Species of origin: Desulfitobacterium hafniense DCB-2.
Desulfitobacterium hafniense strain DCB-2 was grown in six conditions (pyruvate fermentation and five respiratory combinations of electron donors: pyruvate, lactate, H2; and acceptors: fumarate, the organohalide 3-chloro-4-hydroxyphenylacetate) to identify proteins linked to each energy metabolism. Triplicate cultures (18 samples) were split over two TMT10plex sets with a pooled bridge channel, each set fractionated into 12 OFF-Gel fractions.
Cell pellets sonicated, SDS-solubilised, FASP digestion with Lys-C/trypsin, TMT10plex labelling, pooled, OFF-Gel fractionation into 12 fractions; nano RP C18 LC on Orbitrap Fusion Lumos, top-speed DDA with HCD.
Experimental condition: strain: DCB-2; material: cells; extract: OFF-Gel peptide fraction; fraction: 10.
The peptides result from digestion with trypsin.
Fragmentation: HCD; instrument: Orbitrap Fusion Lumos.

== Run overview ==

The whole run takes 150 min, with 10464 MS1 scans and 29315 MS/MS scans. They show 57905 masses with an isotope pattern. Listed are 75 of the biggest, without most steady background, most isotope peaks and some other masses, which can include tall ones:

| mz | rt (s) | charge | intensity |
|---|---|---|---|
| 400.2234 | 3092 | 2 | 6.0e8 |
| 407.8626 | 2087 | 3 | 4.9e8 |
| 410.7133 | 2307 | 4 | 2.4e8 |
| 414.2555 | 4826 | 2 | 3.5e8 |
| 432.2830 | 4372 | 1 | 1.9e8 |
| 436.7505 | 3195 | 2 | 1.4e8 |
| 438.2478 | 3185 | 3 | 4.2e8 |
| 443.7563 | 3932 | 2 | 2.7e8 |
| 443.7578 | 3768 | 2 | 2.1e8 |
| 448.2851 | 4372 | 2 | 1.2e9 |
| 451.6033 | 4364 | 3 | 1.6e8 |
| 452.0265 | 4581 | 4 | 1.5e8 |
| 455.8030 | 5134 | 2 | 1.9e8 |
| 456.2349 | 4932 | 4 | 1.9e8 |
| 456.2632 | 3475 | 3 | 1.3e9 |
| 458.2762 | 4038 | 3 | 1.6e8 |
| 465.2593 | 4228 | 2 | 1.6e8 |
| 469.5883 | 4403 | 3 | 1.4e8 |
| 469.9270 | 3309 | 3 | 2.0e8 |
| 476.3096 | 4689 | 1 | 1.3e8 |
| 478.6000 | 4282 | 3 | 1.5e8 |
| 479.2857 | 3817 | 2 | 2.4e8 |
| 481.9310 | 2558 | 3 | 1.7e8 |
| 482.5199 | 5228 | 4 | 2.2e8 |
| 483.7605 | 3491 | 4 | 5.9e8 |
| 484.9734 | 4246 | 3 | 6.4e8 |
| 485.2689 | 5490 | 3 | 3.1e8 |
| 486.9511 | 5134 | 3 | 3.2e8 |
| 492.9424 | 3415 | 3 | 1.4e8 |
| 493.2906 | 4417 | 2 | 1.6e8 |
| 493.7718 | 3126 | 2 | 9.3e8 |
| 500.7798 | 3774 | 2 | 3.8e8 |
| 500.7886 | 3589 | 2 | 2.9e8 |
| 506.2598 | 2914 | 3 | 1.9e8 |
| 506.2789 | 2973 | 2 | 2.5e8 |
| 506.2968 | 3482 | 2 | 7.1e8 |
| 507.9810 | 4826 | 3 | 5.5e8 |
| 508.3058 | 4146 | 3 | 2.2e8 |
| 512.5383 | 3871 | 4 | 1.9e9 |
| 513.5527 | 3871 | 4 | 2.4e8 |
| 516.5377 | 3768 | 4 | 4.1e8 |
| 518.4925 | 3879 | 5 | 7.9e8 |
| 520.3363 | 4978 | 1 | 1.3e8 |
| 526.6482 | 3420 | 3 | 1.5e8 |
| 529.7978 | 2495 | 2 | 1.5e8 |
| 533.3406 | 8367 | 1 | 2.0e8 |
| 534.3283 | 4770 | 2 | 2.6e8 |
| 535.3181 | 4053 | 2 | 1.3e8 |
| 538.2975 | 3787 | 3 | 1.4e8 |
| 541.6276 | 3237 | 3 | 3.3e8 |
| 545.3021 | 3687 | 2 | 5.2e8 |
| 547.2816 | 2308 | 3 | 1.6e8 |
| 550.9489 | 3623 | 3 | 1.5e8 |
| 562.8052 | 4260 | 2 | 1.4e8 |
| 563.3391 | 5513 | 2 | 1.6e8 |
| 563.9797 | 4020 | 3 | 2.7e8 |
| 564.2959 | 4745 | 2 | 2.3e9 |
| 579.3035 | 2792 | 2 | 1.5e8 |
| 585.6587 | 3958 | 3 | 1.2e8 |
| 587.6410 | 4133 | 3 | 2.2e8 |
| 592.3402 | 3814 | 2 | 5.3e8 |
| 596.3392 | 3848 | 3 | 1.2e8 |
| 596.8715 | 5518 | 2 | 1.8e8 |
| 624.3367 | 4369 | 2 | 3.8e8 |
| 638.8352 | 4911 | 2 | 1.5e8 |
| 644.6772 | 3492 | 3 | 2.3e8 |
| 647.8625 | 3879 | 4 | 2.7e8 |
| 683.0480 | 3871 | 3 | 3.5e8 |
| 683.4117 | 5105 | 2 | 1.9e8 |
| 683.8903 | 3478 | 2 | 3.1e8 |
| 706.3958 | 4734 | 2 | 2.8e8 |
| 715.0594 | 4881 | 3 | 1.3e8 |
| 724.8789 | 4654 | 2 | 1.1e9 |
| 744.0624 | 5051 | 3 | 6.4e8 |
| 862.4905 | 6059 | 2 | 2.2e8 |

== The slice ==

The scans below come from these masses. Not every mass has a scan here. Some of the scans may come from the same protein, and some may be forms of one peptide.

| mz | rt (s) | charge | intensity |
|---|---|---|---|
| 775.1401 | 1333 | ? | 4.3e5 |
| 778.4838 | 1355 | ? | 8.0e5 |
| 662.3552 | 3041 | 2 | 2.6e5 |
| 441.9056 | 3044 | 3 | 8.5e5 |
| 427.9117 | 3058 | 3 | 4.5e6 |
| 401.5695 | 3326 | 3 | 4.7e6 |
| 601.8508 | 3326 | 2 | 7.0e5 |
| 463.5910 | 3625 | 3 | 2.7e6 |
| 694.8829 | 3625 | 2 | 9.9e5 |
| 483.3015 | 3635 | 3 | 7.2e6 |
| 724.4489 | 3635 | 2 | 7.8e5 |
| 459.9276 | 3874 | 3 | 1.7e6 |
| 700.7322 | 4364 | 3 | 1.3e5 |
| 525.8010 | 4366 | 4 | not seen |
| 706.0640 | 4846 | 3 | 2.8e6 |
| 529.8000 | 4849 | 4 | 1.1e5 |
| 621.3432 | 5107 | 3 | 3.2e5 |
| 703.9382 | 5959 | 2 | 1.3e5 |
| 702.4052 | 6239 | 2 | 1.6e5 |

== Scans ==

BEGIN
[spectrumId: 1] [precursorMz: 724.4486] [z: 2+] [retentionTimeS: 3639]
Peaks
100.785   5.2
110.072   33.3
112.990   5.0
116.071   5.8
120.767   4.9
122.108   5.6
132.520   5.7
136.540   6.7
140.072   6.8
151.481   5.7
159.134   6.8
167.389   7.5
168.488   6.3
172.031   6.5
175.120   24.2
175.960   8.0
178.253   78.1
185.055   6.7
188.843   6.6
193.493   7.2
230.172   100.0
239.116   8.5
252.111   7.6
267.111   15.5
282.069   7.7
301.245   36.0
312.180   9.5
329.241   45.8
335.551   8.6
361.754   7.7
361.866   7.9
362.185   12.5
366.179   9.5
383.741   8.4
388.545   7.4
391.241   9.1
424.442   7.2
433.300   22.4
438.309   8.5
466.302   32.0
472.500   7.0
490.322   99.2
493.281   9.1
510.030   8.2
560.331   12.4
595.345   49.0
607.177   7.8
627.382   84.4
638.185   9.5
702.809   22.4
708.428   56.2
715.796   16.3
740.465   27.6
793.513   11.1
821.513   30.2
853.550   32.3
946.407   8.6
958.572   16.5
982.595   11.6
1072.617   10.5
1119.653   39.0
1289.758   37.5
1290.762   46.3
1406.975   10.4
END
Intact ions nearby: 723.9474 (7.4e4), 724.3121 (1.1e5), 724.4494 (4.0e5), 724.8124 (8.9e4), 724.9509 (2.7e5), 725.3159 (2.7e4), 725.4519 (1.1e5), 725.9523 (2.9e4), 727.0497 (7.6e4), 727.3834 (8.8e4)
Ions assigned:
433.300,y2 +GK[TMT6plex]
490.322,y3 +G
627.382,y4 +H
740.465,y5 +I
853.550,y6 +L
982.595,y7 +E
1119.653,y8 +H
560.331,y8++
329.241,b1 +[TMT6plex]-V
466.302,b2 +H
595.345,b3 +E
708.428,b4 +L
821.513,b5 +I
958.572,b6 +H
1072.617,b8 +GG
301.245,a1
438.309,a2
793.513,a5
239.116,int. HE-CO
252.111,int. HGG
267.111,int. HE
493.281,int. HELI
110.072,immonium H
230.172,cleaved tag
First choice: [TMT6plex]-VHELIHGGK[TMT6plex]
Estimated probability: 99%
Source protein: Phosphoribosylformylglycinamidine synthase (Dhaf_1471, B8FNZ8)

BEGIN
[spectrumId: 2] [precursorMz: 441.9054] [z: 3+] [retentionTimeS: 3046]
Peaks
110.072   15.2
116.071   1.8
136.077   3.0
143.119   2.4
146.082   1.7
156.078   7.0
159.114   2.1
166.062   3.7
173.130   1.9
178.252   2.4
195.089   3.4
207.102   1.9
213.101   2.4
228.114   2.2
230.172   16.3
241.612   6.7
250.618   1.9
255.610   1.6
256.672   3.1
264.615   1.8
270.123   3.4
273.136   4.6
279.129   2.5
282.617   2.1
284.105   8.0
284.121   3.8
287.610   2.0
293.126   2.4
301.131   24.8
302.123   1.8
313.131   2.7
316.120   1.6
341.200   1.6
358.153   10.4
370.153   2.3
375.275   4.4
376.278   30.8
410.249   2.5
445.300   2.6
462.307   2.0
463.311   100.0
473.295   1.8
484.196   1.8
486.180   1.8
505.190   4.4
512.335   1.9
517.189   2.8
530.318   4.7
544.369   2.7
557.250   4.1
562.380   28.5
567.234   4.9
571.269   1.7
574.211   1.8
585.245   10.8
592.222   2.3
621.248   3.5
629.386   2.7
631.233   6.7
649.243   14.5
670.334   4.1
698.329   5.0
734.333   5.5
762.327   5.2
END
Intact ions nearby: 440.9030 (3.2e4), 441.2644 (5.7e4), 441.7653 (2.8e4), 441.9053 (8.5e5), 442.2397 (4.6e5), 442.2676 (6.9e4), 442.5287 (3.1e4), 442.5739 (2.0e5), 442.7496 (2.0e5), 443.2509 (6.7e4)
Ions assigned:
376.278,y1 +K[TMT6plex]
463.311,y2 +S
562.380,y3 +V
301.131,b2 +YH
358.153,b3 +G
505.190,b4 +M[Oxidation]
592.222,b5 +S
649.243,b6 +G
762.327,b7 +I
445.300,y2-H2O
544.369,y3-H2O
574.211,b5-H2O
287.610,b5-H2O++
585.245,b6-CH4SO
631.233,b6-H2O
316.120,b6-H2O++
698.329,b7-CH4SO
273.136,a2
621.248,a6
734.333,a7
195.089,int. HG
110.072,immonium H
136.077,immonium Y
230.172,cleaved tag
First choice: YHGM[Oxidation]SGIVSK[TMT6plex]
Estimated probability: 99%
Source protein: tryptophan synthase (Dhaf_0861, B8FX38)

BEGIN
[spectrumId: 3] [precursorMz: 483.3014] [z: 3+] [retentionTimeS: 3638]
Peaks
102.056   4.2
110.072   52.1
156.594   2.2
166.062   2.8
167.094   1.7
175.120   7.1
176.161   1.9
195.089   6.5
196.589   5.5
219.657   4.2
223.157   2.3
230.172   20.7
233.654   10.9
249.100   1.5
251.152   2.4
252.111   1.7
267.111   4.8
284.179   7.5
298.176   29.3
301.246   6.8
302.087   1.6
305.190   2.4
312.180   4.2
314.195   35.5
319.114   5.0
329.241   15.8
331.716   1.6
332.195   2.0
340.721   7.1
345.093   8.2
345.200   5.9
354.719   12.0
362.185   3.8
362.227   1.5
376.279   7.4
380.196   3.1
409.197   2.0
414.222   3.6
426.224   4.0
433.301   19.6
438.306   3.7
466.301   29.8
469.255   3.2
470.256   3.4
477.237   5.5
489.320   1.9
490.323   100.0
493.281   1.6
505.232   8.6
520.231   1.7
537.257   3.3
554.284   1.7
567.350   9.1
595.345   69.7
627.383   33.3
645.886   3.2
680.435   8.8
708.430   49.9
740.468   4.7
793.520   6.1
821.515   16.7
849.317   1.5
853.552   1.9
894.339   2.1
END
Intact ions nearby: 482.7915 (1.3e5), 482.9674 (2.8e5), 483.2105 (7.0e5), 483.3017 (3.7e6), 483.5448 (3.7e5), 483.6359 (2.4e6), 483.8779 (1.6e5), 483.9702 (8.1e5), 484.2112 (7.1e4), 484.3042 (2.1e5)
The same neutral mass as scan 1, at another charge and at about the same time. Recurring here: scan 1's b3, b4, b5, y2, y3, y4, y5 and y6.
Ions assigned:
376.279,y1 +K[TMT6plex]
433.301,y2 +G
490.323,y3 +G
627.383,y4 +H
314.195,y4++
740.468,y5 +I
853.552,y6 +L
329.241,b1 +[TMT6plex]-V
466.301,b2 +H
233.654,b2++
595.345,b3 +E
298.176,b3++
708.430,b4 +L
354.719,b4++
821.515,b5 +I
362.227,y5-NH3++
301.246,a1
438.306,a2
567.350,a3
680.435,a4
793.520,a5
167.094,int. HG-CO
195.089,int. HG
223.157,int. IH-CO
249.100,int. HE-H2O
251.152,int. IH
252.111,int. HGG
267.111,int. HE
362.185,int. HEL-H2O
380.196,int. HEL
493.281,int. HELI
102.056,immonium E
110.072,immonium H
230.172,cleaved tag
First choice: [TMT6plex]-VHELIHGGK[TMT6plex]
Estimated probability: 99%
Source protein: Phosphoribosylformylglycinamidine synthase (Dhaf_1471, B8FNZ8)

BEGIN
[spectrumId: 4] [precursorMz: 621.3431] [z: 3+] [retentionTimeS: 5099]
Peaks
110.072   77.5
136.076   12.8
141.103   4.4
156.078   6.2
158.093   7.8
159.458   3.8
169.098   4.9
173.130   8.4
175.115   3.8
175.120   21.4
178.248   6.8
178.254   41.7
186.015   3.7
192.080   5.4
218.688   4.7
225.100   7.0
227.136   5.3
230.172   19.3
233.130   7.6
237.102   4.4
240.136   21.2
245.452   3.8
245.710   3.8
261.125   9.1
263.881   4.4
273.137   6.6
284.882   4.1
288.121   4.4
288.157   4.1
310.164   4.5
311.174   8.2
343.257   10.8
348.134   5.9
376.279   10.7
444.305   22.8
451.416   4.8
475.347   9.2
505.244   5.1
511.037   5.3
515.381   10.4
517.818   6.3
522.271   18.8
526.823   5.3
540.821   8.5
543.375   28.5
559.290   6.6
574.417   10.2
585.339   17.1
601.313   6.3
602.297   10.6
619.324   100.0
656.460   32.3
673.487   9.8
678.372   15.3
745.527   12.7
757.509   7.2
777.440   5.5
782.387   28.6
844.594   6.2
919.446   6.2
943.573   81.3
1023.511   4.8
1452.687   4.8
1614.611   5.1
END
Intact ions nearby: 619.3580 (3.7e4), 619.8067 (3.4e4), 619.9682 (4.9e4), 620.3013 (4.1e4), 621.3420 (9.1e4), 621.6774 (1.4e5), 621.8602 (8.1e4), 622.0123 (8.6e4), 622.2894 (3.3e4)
Ions assigned:
175.120,y1 +R
522.271,y4 +PYS
619.324,y5 +P
310.164,y5++
782.387,y6 +Y
919.446,y7 +H
343.257,b1 +[TMT6plex]-I
444.305,b2 +T
543.375,b3 +V
656.460,b4 +L
757.509,b5 +T
943.573,b7 +AD
540.821,b8++ +H
158.093,y1-NH3
505.244,y4-NH3
601.313,y5-H2O
602.297,y5-NH3
515.381,a3
233.130,int. YP-CO
261.125,int. YP
288.121,int. TAD
110.072,immonium H
136.076,immonium Y
230.172,cleaved tag
First choice: [TMT6plex]-ITVLTADHYPPYSR
Estimated probability: 99%
Source protein: FAD-dependent pyridine nucleotide-disulphide oxidoreductase (Dhaf_0883, B8FX60)

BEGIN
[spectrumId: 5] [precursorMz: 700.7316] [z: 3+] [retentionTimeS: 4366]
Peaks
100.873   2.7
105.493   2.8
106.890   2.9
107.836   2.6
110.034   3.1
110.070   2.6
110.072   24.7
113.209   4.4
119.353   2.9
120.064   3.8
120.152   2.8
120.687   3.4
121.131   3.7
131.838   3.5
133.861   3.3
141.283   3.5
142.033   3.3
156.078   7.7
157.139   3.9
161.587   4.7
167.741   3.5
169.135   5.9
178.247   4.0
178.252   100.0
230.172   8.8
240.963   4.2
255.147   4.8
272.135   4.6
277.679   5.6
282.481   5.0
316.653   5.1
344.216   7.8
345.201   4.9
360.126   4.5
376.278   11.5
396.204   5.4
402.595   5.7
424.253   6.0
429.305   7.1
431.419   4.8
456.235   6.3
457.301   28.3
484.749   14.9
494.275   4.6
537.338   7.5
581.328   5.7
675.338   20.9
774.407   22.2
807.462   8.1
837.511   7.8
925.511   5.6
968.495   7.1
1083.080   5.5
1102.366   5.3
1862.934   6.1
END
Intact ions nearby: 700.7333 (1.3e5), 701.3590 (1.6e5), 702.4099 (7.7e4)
Ions assigned:
376.278,y1 +K[TMT6plex]
837.511,y5
675.338,b4
774.407,b5 +V
456.235,b6++ +H
968.495,b7 +G
484.749,b7++
110.072,immonium H
230.172,cleaved tag
First choice: [TMT6plex]-MGQEVHGVPVFNTVK[TMT6plex]
Estimated probability: 90%
Source protein: CoA-binding domain protein (Dhaf_3087, B8G049)

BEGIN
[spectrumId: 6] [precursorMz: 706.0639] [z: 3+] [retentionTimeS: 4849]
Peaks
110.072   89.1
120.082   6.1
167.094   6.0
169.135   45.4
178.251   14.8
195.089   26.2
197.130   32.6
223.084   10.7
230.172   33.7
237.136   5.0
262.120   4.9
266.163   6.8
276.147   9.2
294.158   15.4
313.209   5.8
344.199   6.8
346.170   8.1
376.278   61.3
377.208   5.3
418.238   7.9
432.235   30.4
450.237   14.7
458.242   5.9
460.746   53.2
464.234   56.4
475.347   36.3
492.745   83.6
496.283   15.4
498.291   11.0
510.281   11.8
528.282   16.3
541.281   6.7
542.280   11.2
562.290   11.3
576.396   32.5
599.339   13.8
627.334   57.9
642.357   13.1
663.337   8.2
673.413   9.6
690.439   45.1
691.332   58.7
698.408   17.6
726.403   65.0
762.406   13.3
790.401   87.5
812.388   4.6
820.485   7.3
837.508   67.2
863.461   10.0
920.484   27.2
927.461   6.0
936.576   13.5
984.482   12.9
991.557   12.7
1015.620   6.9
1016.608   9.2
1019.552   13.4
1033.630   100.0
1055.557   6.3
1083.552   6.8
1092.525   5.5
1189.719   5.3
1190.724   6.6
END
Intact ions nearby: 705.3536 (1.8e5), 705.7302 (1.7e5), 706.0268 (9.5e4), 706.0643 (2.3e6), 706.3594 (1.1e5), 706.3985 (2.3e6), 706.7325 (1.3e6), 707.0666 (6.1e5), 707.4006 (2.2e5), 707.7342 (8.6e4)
Against scan 5, the neutral mass is about 16.00 Da heavier. Shared peaks include that scan's y1 and y5. Moved by the same mass, divided by the ion's charge: scan 5's b4 to 691.332, b5 to 790.401, b6++ to 464.234, b7 to 984.482, b7++ to 492.745.
Ions assigned:
376.278,y1 +K[TMT6plex]
475.347,y2 +V
576.396,y3 +T
690.439,y4 +N
837.508,y5 +F
936.576,y6 +V
1033.630,y7 +P
1189.719,y9 +GV
377.208,b1 +[TMT6plex]-M[Oxidation]
562.290,b3 +GQ
691.332,b4 +E
790.401,b5 +V
927.461,b6 +H
464.234,b6++
984.482,b7 +G
492.745,b7++
1083.552,b8 +V
542.280,b8++
673.413,y4-NH3
820.485,y5-NH3
1015.620,y7-H2O
1016.608,y7-NH3
498.291,b3-CH4SO
627.334,b4-CH4SO
726.403,b5-CH4SO
863.461,b6-CH4SO
920.484,b7-CH4SO
1019.552,b8-CH4SO
663.337,a4
762.406,a5
1055.557,a8
167.094,int. HG-CO
169.135,int. VP-CO
195.089,int. HG
197.130,int. VP
237.136,int. VH
262.120,int. FN
294.158,int. VHG
344.199,int. PVF
458.242,int. PVFN
110.072,immonium H
120.082,immonium F
230.172,cleaved tag
1190.724,y9 iso1
First choice: [TMT6plex]-M[Oxidation]GQEVHGVPVFNTVK[TMT6plex]
Estimated probability: 99%
Source protein: CoA-binding domain protein (Dhaf_3087, B8G049)

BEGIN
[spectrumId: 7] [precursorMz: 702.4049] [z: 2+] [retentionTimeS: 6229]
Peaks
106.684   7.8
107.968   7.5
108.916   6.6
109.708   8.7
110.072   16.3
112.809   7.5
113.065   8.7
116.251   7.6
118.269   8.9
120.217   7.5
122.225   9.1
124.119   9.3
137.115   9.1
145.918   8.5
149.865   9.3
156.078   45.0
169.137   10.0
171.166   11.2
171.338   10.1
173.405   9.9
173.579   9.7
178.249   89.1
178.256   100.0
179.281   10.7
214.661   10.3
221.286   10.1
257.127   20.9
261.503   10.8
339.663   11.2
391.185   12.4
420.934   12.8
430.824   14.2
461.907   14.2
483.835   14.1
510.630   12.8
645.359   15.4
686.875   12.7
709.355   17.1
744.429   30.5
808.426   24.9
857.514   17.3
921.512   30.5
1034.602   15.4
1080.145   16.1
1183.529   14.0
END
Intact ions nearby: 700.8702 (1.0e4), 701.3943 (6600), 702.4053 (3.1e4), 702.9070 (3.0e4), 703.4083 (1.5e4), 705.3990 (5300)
Ions assigned:
156.078,y1 +H
257.127,y2 +T
709.355,b4
808.426,b5 +V
921.512,b6 +L
1034.602,b7 +L
645.359,b4-CH4SO
744.429,b5-CH4SO
857.514,b6-CH4SO
110.072,immonium H
First choice: [TMT6plex]-FNM[Oxidation]AVLLITH
Estimated probability: 99%
Source protein: Oligopeptide/dipeptide ABC transporter, ATPase subunit (Dhaf_0456, B8G200)

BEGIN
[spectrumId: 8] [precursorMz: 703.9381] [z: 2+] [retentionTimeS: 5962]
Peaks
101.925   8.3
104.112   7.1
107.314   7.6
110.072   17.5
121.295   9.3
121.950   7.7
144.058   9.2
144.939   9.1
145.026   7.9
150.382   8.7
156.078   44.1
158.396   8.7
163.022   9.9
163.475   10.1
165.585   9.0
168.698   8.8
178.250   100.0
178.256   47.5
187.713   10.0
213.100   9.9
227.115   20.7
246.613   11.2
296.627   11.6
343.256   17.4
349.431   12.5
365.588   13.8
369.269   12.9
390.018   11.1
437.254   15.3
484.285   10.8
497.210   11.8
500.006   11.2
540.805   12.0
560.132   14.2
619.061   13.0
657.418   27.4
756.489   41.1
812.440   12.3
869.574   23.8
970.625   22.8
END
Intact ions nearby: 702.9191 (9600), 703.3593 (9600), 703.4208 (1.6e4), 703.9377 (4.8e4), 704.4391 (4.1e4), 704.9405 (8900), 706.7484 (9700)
Ions assigned:
156.078,y1 +H
227.115,y2 +A
437.254,y4 +PL
343.256,b1 +[TMT6plex]-I
657.418,b5
756.489,b6 +V
869.574,b7 +I
970.625,b8 +T
110.072,immonium H
First choice: [TMT6plex]-IISGGVITPLAH
Estimated probability: 99%
Source protein: FAD-dependent pyridine nucleotide-disulphide oxidoreductase (Dhaf_0883, B8FX60)

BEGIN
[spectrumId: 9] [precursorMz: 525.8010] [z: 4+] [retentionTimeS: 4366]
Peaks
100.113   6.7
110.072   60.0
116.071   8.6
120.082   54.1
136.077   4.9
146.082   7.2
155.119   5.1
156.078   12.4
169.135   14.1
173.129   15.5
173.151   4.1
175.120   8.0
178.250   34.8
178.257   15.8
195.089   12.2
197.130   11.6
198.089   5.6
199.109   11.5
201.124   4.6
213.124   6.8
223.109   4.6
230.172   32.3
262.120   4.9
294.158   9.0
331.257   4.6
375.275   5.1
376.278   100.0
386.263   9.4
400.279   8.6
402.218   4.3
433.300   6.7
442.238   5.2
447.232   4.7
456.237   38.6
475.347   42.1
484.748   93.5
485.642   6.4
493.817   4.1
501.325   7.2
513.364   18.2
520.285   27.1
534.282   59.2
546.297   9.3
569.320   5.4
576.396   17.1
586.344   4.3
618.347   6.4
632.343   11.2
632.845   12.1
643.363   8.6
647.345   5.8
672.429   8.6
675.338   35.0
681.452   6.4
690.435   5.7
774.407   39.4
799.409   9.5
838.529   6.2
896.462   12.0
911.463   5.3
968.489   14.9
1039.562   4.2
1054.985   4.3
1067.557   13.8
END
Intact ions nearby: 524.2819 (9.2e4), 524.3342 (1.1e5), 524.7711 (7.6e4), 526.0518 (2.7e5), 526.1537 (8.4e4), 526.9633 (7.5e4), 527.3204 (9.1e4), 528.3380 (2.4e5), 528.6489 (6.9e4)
The same neutral mass as scan 5, in a different charge state and at about the same time. Recurring here: scan 5's b4, b5, b6++, b7, b7++ and y1.
Ions assigned:
376.278,y1 +K[TMT6plex]
475.347,y2 +V
576.396,y3 +T
690.435,y4 +N
546.297,b3 +[TMT6plex]-MGQ
675.338,b4 +E
774.407,b5 +V
911.463,b6 +H
456.237,b6++
968.489,b7 +G
484.748,b7++
1067.557,b8 +V
534.282,b8++
632.343,b10++ +PV
672.429,y4-H2O
447.232,b6-H2O++
647.345,a4
1039.562,a8
169.135,int. VP-CO
173.129,int. TV-CO
195.089,int. HG
197.130,int. VP
201.124,int. TV
262.120,int. FN
294.158,int. VHG
110.072,immonium H
120.082,immonium F
230.172,cleaved tag
632.845,b10++ iso1
First choice: [TMT6plex]-MGQEVHGVPVFNTVK[TMT6plex]
Estimated probability: 99%
Source protein: CoA-binding domain protein (Dhaf_3087, B8G049)

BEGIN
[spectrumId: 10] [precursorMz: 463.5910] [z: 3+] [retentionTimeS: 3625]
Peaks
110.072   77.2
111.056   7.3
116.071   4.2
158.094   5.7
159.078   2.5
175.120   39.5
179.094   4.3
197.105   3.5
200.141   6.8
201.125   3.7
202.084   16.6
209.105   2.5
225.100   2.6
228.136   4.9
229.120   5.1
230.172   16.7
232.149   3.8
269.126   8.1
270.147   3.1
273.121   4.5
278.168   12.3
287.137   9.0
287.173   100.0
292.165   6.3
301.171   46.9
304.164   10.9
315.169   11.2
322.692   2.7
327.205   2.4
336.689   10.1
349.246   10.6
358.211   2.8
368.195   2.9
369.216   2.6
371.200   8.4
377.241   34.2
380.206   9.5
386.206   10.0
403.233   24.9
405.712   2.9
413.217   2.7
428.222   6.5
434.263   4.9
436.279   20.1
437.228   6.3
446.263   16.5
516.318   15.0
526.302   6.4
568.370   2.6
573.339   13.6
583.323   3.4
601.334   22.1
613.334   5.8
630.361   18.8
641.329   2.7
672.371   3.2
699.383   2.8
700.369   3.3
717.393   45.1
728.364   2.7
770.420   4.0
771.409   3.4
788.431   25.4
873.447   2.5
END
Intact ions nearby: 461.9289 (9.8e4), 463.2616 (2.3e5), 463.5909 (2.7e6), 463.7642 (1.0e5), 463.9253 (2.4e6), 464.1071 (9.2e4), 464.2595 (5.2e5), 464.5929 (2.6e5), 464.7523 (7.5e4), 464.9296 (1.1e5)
Ions assigned:
175.120,y1 +R
304.164,y2 +E
403.233,y3 +V
516.318,y4 +I
630.361,y5 +N
717.393,y6 +S
788.431,y7 +A
377.241,b1 +[TMT6plex]-F
601.334,b3 +SH
301.171,b3++
672.371,b4 +A
336.689,b4++
380.206,b5++ +S
873.447,b6 +N
437.228,b6++
158.094,y1-NH3
287.137,y2-NH3
386.206,y3-NH3
613.334,y5-NH3
699.383,y6-H2O
700.369,y6-NH3
770.420,y7-H2O
771.409,y7-NH3
446.263,b2-H2O
583.323,b3-H2O
292.165,b3-H2O++
371.200,b5-H2O++
428.222,b6-H2O++
349.246,a1
436.279,a2
573.339,a3
159.078,int. AS
197.105,int. SH-CO
200.141,int. NI-CO
201.125,int. VE-CO
202.084,int. SN
209.105,int. HA
225.100,int. SH
228.136,int. NI
229.120,int. VE
273.121,int. ASN
315.169,int. SNI
327.205,int. NIV
110.072,immonium H
230.172,cleaved tag
First choice: [TMT6plex]-FSHASNIVER
Estimated probability: 99%
Source protein: CoA-binding domain protein (Dhaf_3087, B8G049)

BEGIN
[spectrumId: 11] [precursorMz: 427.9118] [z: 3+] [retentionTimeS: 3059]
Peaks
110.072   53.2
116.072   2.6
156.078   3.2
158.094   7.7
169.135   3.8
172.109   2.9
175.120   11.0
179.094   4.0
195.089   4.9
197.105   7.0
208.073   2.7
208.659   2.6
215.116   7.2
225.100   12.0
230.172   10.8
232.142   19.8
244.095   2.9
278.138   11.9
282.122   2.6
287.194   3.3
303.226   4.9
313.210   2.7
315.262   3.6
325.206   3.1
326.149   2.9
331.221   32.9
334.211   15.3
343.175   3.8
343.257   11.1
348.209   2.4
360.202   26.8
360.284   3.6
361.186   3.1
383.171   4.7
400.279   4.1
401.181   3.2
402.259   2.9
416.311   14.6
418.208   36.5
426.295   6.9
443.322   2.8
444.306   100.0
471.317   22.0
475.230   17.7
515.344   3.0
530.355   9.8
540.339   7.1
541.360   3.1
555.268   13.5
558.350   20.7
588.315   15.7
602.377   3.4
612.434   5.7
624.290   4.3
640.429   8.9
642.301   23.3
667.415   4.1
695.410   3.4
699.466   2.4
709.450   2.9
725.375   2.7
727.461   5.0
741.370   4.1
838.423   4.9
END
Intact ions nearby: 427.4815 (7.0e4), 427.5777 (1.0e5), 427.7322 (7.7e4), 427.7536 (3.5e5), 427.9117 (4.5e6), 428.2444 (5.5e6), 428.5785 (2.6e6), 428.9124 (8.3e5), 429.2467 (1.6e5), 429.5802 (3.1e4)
Ions assigned:
175.120,y1 +R
232.142,y2 +G
361.186,y3 +E
418.208,y4 +G
555.268,y5 +H
278.138,y5++
642.301,y6 +S
741.370,y7 +V
838.423,y8 +P
331.221,b1 +[TMT6plex]-T
444.306,b2 +I
541.360,b3 +P
640.429,b4 +V
727.461,b5 +S
158.094,y1-NH3
215.116,y2-NH3
343.175,y3-H2O
401.181,y4-NH3
624.290,y6-H2O
426.295,b2-H2O
709.450,b5-H2O
303.226,a1
416.311,a2
612.434,a4
699.466,a5
195.089,int. HG
197.105,int. SH-CO
225.100,int. SH
244.095,int. GEG
282.122,int. SHG
110.072,immonium H
230.172,cleaved tag
First choice: [TMT6plex]-TIPVSHGEGR
Estimated probability: 99%
Source protein: Phosphoribosylformylglycinamidine synthase (Dhaf_1471, B8FNZ8)

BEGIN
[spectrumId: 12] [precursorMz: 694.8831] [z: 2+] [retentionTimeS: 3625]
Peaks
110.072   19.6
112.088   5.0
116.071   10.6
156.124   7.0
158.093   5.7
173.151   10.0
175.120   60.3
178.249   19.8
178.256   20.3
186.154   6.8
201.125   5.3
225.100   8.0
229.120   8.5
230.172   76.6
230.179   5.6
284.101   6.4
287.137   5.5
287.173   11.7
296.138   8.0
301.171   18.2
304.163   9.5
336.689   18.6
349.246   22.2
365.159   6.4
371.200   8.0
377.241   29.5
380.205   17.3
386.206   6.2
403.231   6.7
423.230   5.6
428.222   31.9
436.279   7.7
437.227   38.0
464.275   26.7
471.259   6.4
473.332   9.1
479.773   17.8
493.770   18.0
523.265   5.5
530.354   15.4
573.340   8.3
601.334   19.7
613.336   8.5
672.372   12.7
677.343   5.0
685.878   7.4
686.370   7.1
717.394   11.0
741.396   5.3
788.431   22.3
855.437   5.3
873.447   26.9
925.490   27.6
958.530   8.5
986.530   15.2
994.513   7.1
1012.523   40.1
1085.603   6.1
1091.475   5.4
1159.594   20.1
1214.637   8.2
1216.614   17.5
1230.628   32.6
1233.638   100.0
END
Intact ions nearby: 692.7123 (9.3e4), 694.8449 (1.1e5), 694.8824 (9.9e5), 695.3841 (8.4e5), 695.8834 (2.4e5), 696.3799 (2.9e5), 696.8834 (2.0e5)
Same neutral mass as scan 10, in a different charge state and at about the same time. The peaks in common include scan 10's b5++, b6, b6++, y1, y2, y3, y6 and y7.
Ions assigned:
175.120,y1 +R
304.163,y2 +E
403.231,y3 +V
717.394,y6 +SNI
788.431,y7 +A
925.490,y8 +H
1012.523,y9 +S
377.241,b1 +[TMT6plex]-F
464.275,b2 +S
601.334,b3 +H
672.372,b4 +A
380.205,b5++ +S
873.447,b6 +N
437.227,b6++
986.530,b7 +I
493.770,b7++
1085.603,b8 +V
1214.637,b9 +E
158.093,y1-NH3
287.137,y2-NH3
386.206,y3-NH3
613.336,y5-NH3
994.513,y9-H2O
741.396,b5-H2O
371.200,b5-H2O++
855.437,b6-H2O
428.222,b6-H2O++
349.246,a1
436.279,a2
573.340,a3
958.530,a7
685.878,precursor-H2O++
686.370,precursor-NH3++
201.125,int. VE-CO
225.100,int. SH
229.120,int. VE
296.138,int. SHA
110.072,immonium H
112.088,immonium R-NH3
230.172,cleaved tag
First choice: [TMT6plex]-FSHASNIVER
Estimated probability: 99%
Source protein: CoA-binding domain protein (Dhaf_3087, B8G049)

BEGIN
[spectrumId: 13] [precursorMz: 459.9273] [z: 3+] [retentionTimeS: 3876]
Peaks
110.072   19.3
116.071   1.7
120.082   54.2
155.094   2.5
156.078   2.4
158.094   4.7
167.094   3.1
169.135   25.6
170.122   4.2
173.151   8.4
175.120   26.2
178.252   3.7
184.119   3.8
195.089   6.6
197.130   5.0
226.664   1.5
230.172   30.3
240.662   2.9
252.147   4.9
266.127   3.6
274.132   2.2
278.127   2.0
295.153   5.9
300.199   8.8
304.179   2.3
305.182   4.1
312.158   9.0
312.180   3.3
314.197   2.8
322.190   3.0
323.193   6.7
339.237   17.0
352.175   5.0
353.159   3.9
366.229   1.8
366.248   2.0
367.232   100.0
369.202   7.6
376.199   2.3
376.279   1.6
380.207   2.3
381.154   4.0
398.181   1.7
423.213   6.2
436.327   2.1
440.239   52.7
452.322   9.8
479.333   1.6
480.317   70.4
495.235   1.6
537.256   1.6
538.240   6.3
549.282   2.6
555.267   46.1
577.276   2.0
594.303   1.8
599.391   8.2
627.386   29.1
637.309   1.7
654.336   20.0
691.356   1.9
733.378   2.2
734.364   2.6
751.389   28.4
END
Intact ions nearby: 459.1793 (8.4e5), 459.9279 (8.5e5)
Ions assigned:
175.120,y1 +R
312.180,y2 +H
369.202,y3 +G
440.239,y4 +A
555.267,y5 +D
654.336,y6 +V
751.389,y7 +P
376.199,y7++
367.232,b1 +[TMT6plex]-H
184.119,b1++
480.317,b2 +L
240.662,b2++
627.386,b3 +F
314.197,b3++
158.094,y1-NH3
295.153,y2-NH3
352.175,y3-NH3
423.213,y4-NH3
537.256,y5-H2O
538.240,y5-NH3
637.309,y6-NH3
733.378,y7-H2O
734.364,y7-NH3
339.237,a1
452.322,a2
599.391,a3
167.094,int. GH-CO
169.135,int. PV-CO
195.089,int. GH
197.130,int. PV
266.127,int. AGH
312.158,int. PVD
381.154,int. DAGH
577.276,int. PVDAGH
110.072,immonium H
120.082,immonium F
230.172,cleaved tag
First choice: [TMT6plex]-HLFPVDAGHR
Estimated probability: 99%
Source protein: DoxX family protein (Dhaf_1362, B8G2A0)

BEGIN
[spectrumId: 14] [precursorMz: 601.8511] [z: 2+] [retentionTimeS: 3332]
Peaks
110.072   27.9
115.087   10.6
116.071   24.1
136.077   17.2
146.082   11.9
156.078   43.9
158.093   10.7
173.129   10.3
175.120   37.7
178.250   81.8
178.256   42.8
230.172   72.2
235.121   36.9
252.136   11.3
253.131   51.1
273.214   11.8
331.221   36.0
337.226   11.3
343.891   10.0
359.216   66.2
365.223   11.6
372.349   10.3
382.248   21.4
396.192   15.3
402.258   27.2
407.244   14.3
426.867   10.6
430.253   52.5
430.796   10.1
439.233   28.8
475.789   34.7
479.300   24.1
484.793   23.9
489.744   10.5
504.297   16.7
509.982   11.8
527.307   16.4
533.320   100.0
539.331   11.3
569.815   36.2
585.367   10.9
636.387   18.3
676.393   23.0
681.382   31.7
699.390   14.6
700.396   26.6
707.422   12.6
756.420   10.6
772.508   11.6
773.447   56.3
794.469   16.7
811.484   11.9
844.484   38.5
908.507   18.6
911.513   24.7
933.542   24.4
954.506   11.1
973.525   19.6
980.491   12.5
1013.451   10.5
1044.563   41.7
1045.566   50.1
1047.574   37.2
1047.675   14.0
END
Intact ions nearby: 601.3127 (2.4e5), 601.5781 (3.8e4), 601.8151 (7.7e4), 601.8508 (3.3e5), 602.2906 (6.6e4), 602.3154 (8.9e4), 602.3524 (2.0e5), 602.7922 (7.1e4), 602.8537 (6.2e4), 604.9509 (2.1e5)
Ions assigned:
156.078,y1 +H
253.131,y2 +P
676.393,y6
773.447,y7 +P
844.484,y8 +A
359.216,b1 +[TMT6plex]-E
430.253,b2 +A
527.307,b3 +P
681.382,b5 +PG
794.469,b6 +L
475.789,b7++ +R
235.121,y2-H2O
756.420,y7-NH3
933.542,b7-NH3
331.221,a1
402.258,a2
252.136,int. PPG
365.223,int. PPGL
110.072,immonium H
230.172,cleaved tag
First choice: [TMT6plex]-EAPPGLRPH
Estimated probability: 99%
Source protein: Cobalamin (Vitamin B12) biosynthesis CbiG protein (Dhaf_1299, B8G237)

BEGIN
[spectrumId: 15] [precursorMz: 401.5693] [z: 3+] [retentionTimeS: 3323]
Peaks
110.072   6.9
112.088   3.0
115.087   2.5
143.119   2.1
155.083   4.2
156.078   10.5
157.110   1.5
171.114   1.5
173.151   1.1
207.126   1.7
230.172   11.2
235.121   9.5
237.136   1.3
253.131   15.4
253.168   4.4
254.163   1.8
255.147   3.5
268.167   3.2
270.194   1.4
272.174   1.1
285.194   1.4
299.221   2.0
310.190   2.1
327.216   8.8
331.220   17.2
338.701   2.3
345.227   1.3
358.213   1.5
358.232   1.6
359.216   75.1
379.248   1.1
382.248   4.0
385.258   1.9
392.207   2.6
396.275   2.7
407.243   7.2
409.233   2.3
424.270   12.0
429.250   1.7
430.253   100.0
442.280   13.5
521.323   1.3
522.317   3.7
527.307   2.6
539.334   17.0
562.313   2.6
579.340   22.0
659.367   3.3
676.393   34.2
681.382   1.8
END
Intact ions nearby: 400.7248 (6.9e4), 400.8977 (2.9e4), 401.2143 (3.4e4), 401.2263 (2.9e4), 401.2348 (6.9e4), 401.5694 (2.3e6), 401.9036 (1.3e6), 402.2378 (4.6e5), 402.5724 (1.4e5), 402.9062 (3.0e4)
The same neutral mass as scan 14, at another charge and at about the same time. Shared peaks include scan 14's b1, b2, b3, b5, y1, y2 and y6.
Ions assigned:
156.078,y1 +H
253.131,y2 +P
409.233,y3 +R
522.317,y4 +L
579.340,y5 +G
676.393,y6 +P
338.701,y6++
359.216,b1 +[TMT6plex]-E
430.253,b2 +A
527.307,b3 +P
681.382,b5 +PG
235.121,y2-H2O
392.207,y3-NH3
562.313,y5-NH3
659.367,y6-NH3
331.220,a1
143.119,int. GL-CO
155.083,int. PG
171.114,int. GL
254.163,int. RP
268.167,int. PGL
270.194,int. LR
327.216,int. GLR
424.270,int. PGLR
521.323,int. PPGLR
110.072,immonium H
112.088,immonium R-NH3
230.172,cleaved tag
First choice: [TMT6plex]-EAPPGLRPH
Estimated probability: 99%
Source protein: Cobalamin (Vitamin B12) biosynthesis CbiG protein (Dhaf_1299, B8G237)

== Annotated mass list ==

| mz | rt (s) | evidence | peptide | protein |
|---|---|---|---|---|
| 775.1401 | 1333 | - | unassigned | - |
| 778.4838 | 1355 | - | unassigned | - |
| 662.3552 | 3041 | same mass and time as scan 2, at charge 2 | YHGM[Oxidation]SGIVSK[TMT6plex] | tryptophan synthase (B8FX38) |
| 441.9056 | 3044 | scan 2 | YHGM[Oxidation]SGIVSK[TMT6plex] | tryptophan synthase (B8FX38) |
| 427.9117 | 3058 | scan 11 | [TMT6plex]-TIPVSHGEGR | Phosphoribosylformylglycinamidine synthase (B8FNZ8) |
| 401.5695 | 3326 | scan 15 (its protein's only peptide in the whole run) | [TMT6plex]-EAPPGLRPH | Cobalamin (Vitamin B12) biosynthesis CbiG protein (B8G237) (rests on one peptide) |
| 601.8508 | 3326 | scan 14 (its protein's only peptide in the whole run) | [TMT6plex]-EAPPGLRPH | Cobalamin (Vitamin B12) biosynthesis CbiG protein (B8G237) (rests on one peptide) |
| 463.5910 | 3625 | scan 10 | [TMT6plex]-FSHASNIVER | CoA-binding domain protein (B8G049) |
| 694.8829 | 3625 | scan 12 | [TMT6plex]-FSHASNIVER | CoA-binding domain protein (B8G049) |
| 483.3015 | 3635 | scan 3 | [TMT6plex]-VHELIHGGK[TMT6plex] | Phosphoribosylformylglycinamidine synthase (B8FNZ8) |
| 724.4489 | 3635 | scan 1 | [TMT6plex]-VHELIHGGK[TMT6plex] | Phosphoribosylformylglycinamidine synthase (B8FNZ8) |
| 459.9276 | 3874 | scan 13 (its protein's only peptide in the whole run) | [TMT6plex]-HLFPVDAGHR | DoxX family protein (B8G2A0) (rests on one peptide) |
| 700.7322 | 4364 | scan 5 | [TMT6plex]-MGQEVHGVPVFNTVK[TMT6plex] | CoA-binding domain protein (B8G049) |
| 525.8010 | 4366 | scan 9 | [TMT6plex]-MGQEVHGVPVFNTVK[TMT6plex] | CoA-binding domain protein (B8G049) |
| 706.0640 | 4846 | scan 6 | [TMT6plex]-M[Oxidation]GQEVHGVPVFNTVK[TMT6plex] | CoA-binding domain protein (B8G049) |
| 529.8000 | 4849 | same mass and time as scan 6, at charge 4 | [TMT6plex]-M[Oxidation]GQEVHGVPVFNTVK[TMT6plex] | CoA-binding domain protein (B8G049) |
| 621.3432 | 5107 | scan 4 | [TMT6plex]-ITVLTADHYPPYSR | FAD-dependent pyridine nucleotide-disulphide oxidoreductase (B8FX60) |
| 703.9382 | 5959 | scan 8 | [TMT6plex]-IISGGVITPLAH | FAD-dependent pyridine nucleotide-disulphide oxidoreductase (B8FX60) |
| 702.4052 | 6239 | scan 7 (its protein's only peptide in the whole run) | [TMT6plex]-FNM[Oxidation]AVLLITH | Oligopeptide/dipeptide ABC transporter, ATPase subunit (B8G200) (rests on one peptide) |

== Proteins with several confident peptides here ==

- Scans 1, 3 and 11: 2 peptides of Phosphoribosylformylglycinamidine synthase (Dhaf_1471, B8FNZ8). These scans cover residues 881-889 and 1186-1195 of its 1284 residues.
- Scans 4 and 8: 2 peptides of FAD-dependent pyridine nucleotide-disulphide oxidoreductase (Dhaf_0883, B8FX60). These scans cover residues 28-41 and 328-339 of its 422 residues.
- Scans 5, 6, 9, 10 and 12: 2 peptides of CoA-binding domain protein (Dhaf_3087, B8G049). These scans cover residues 44-58 and 253-262 of its 298 residues.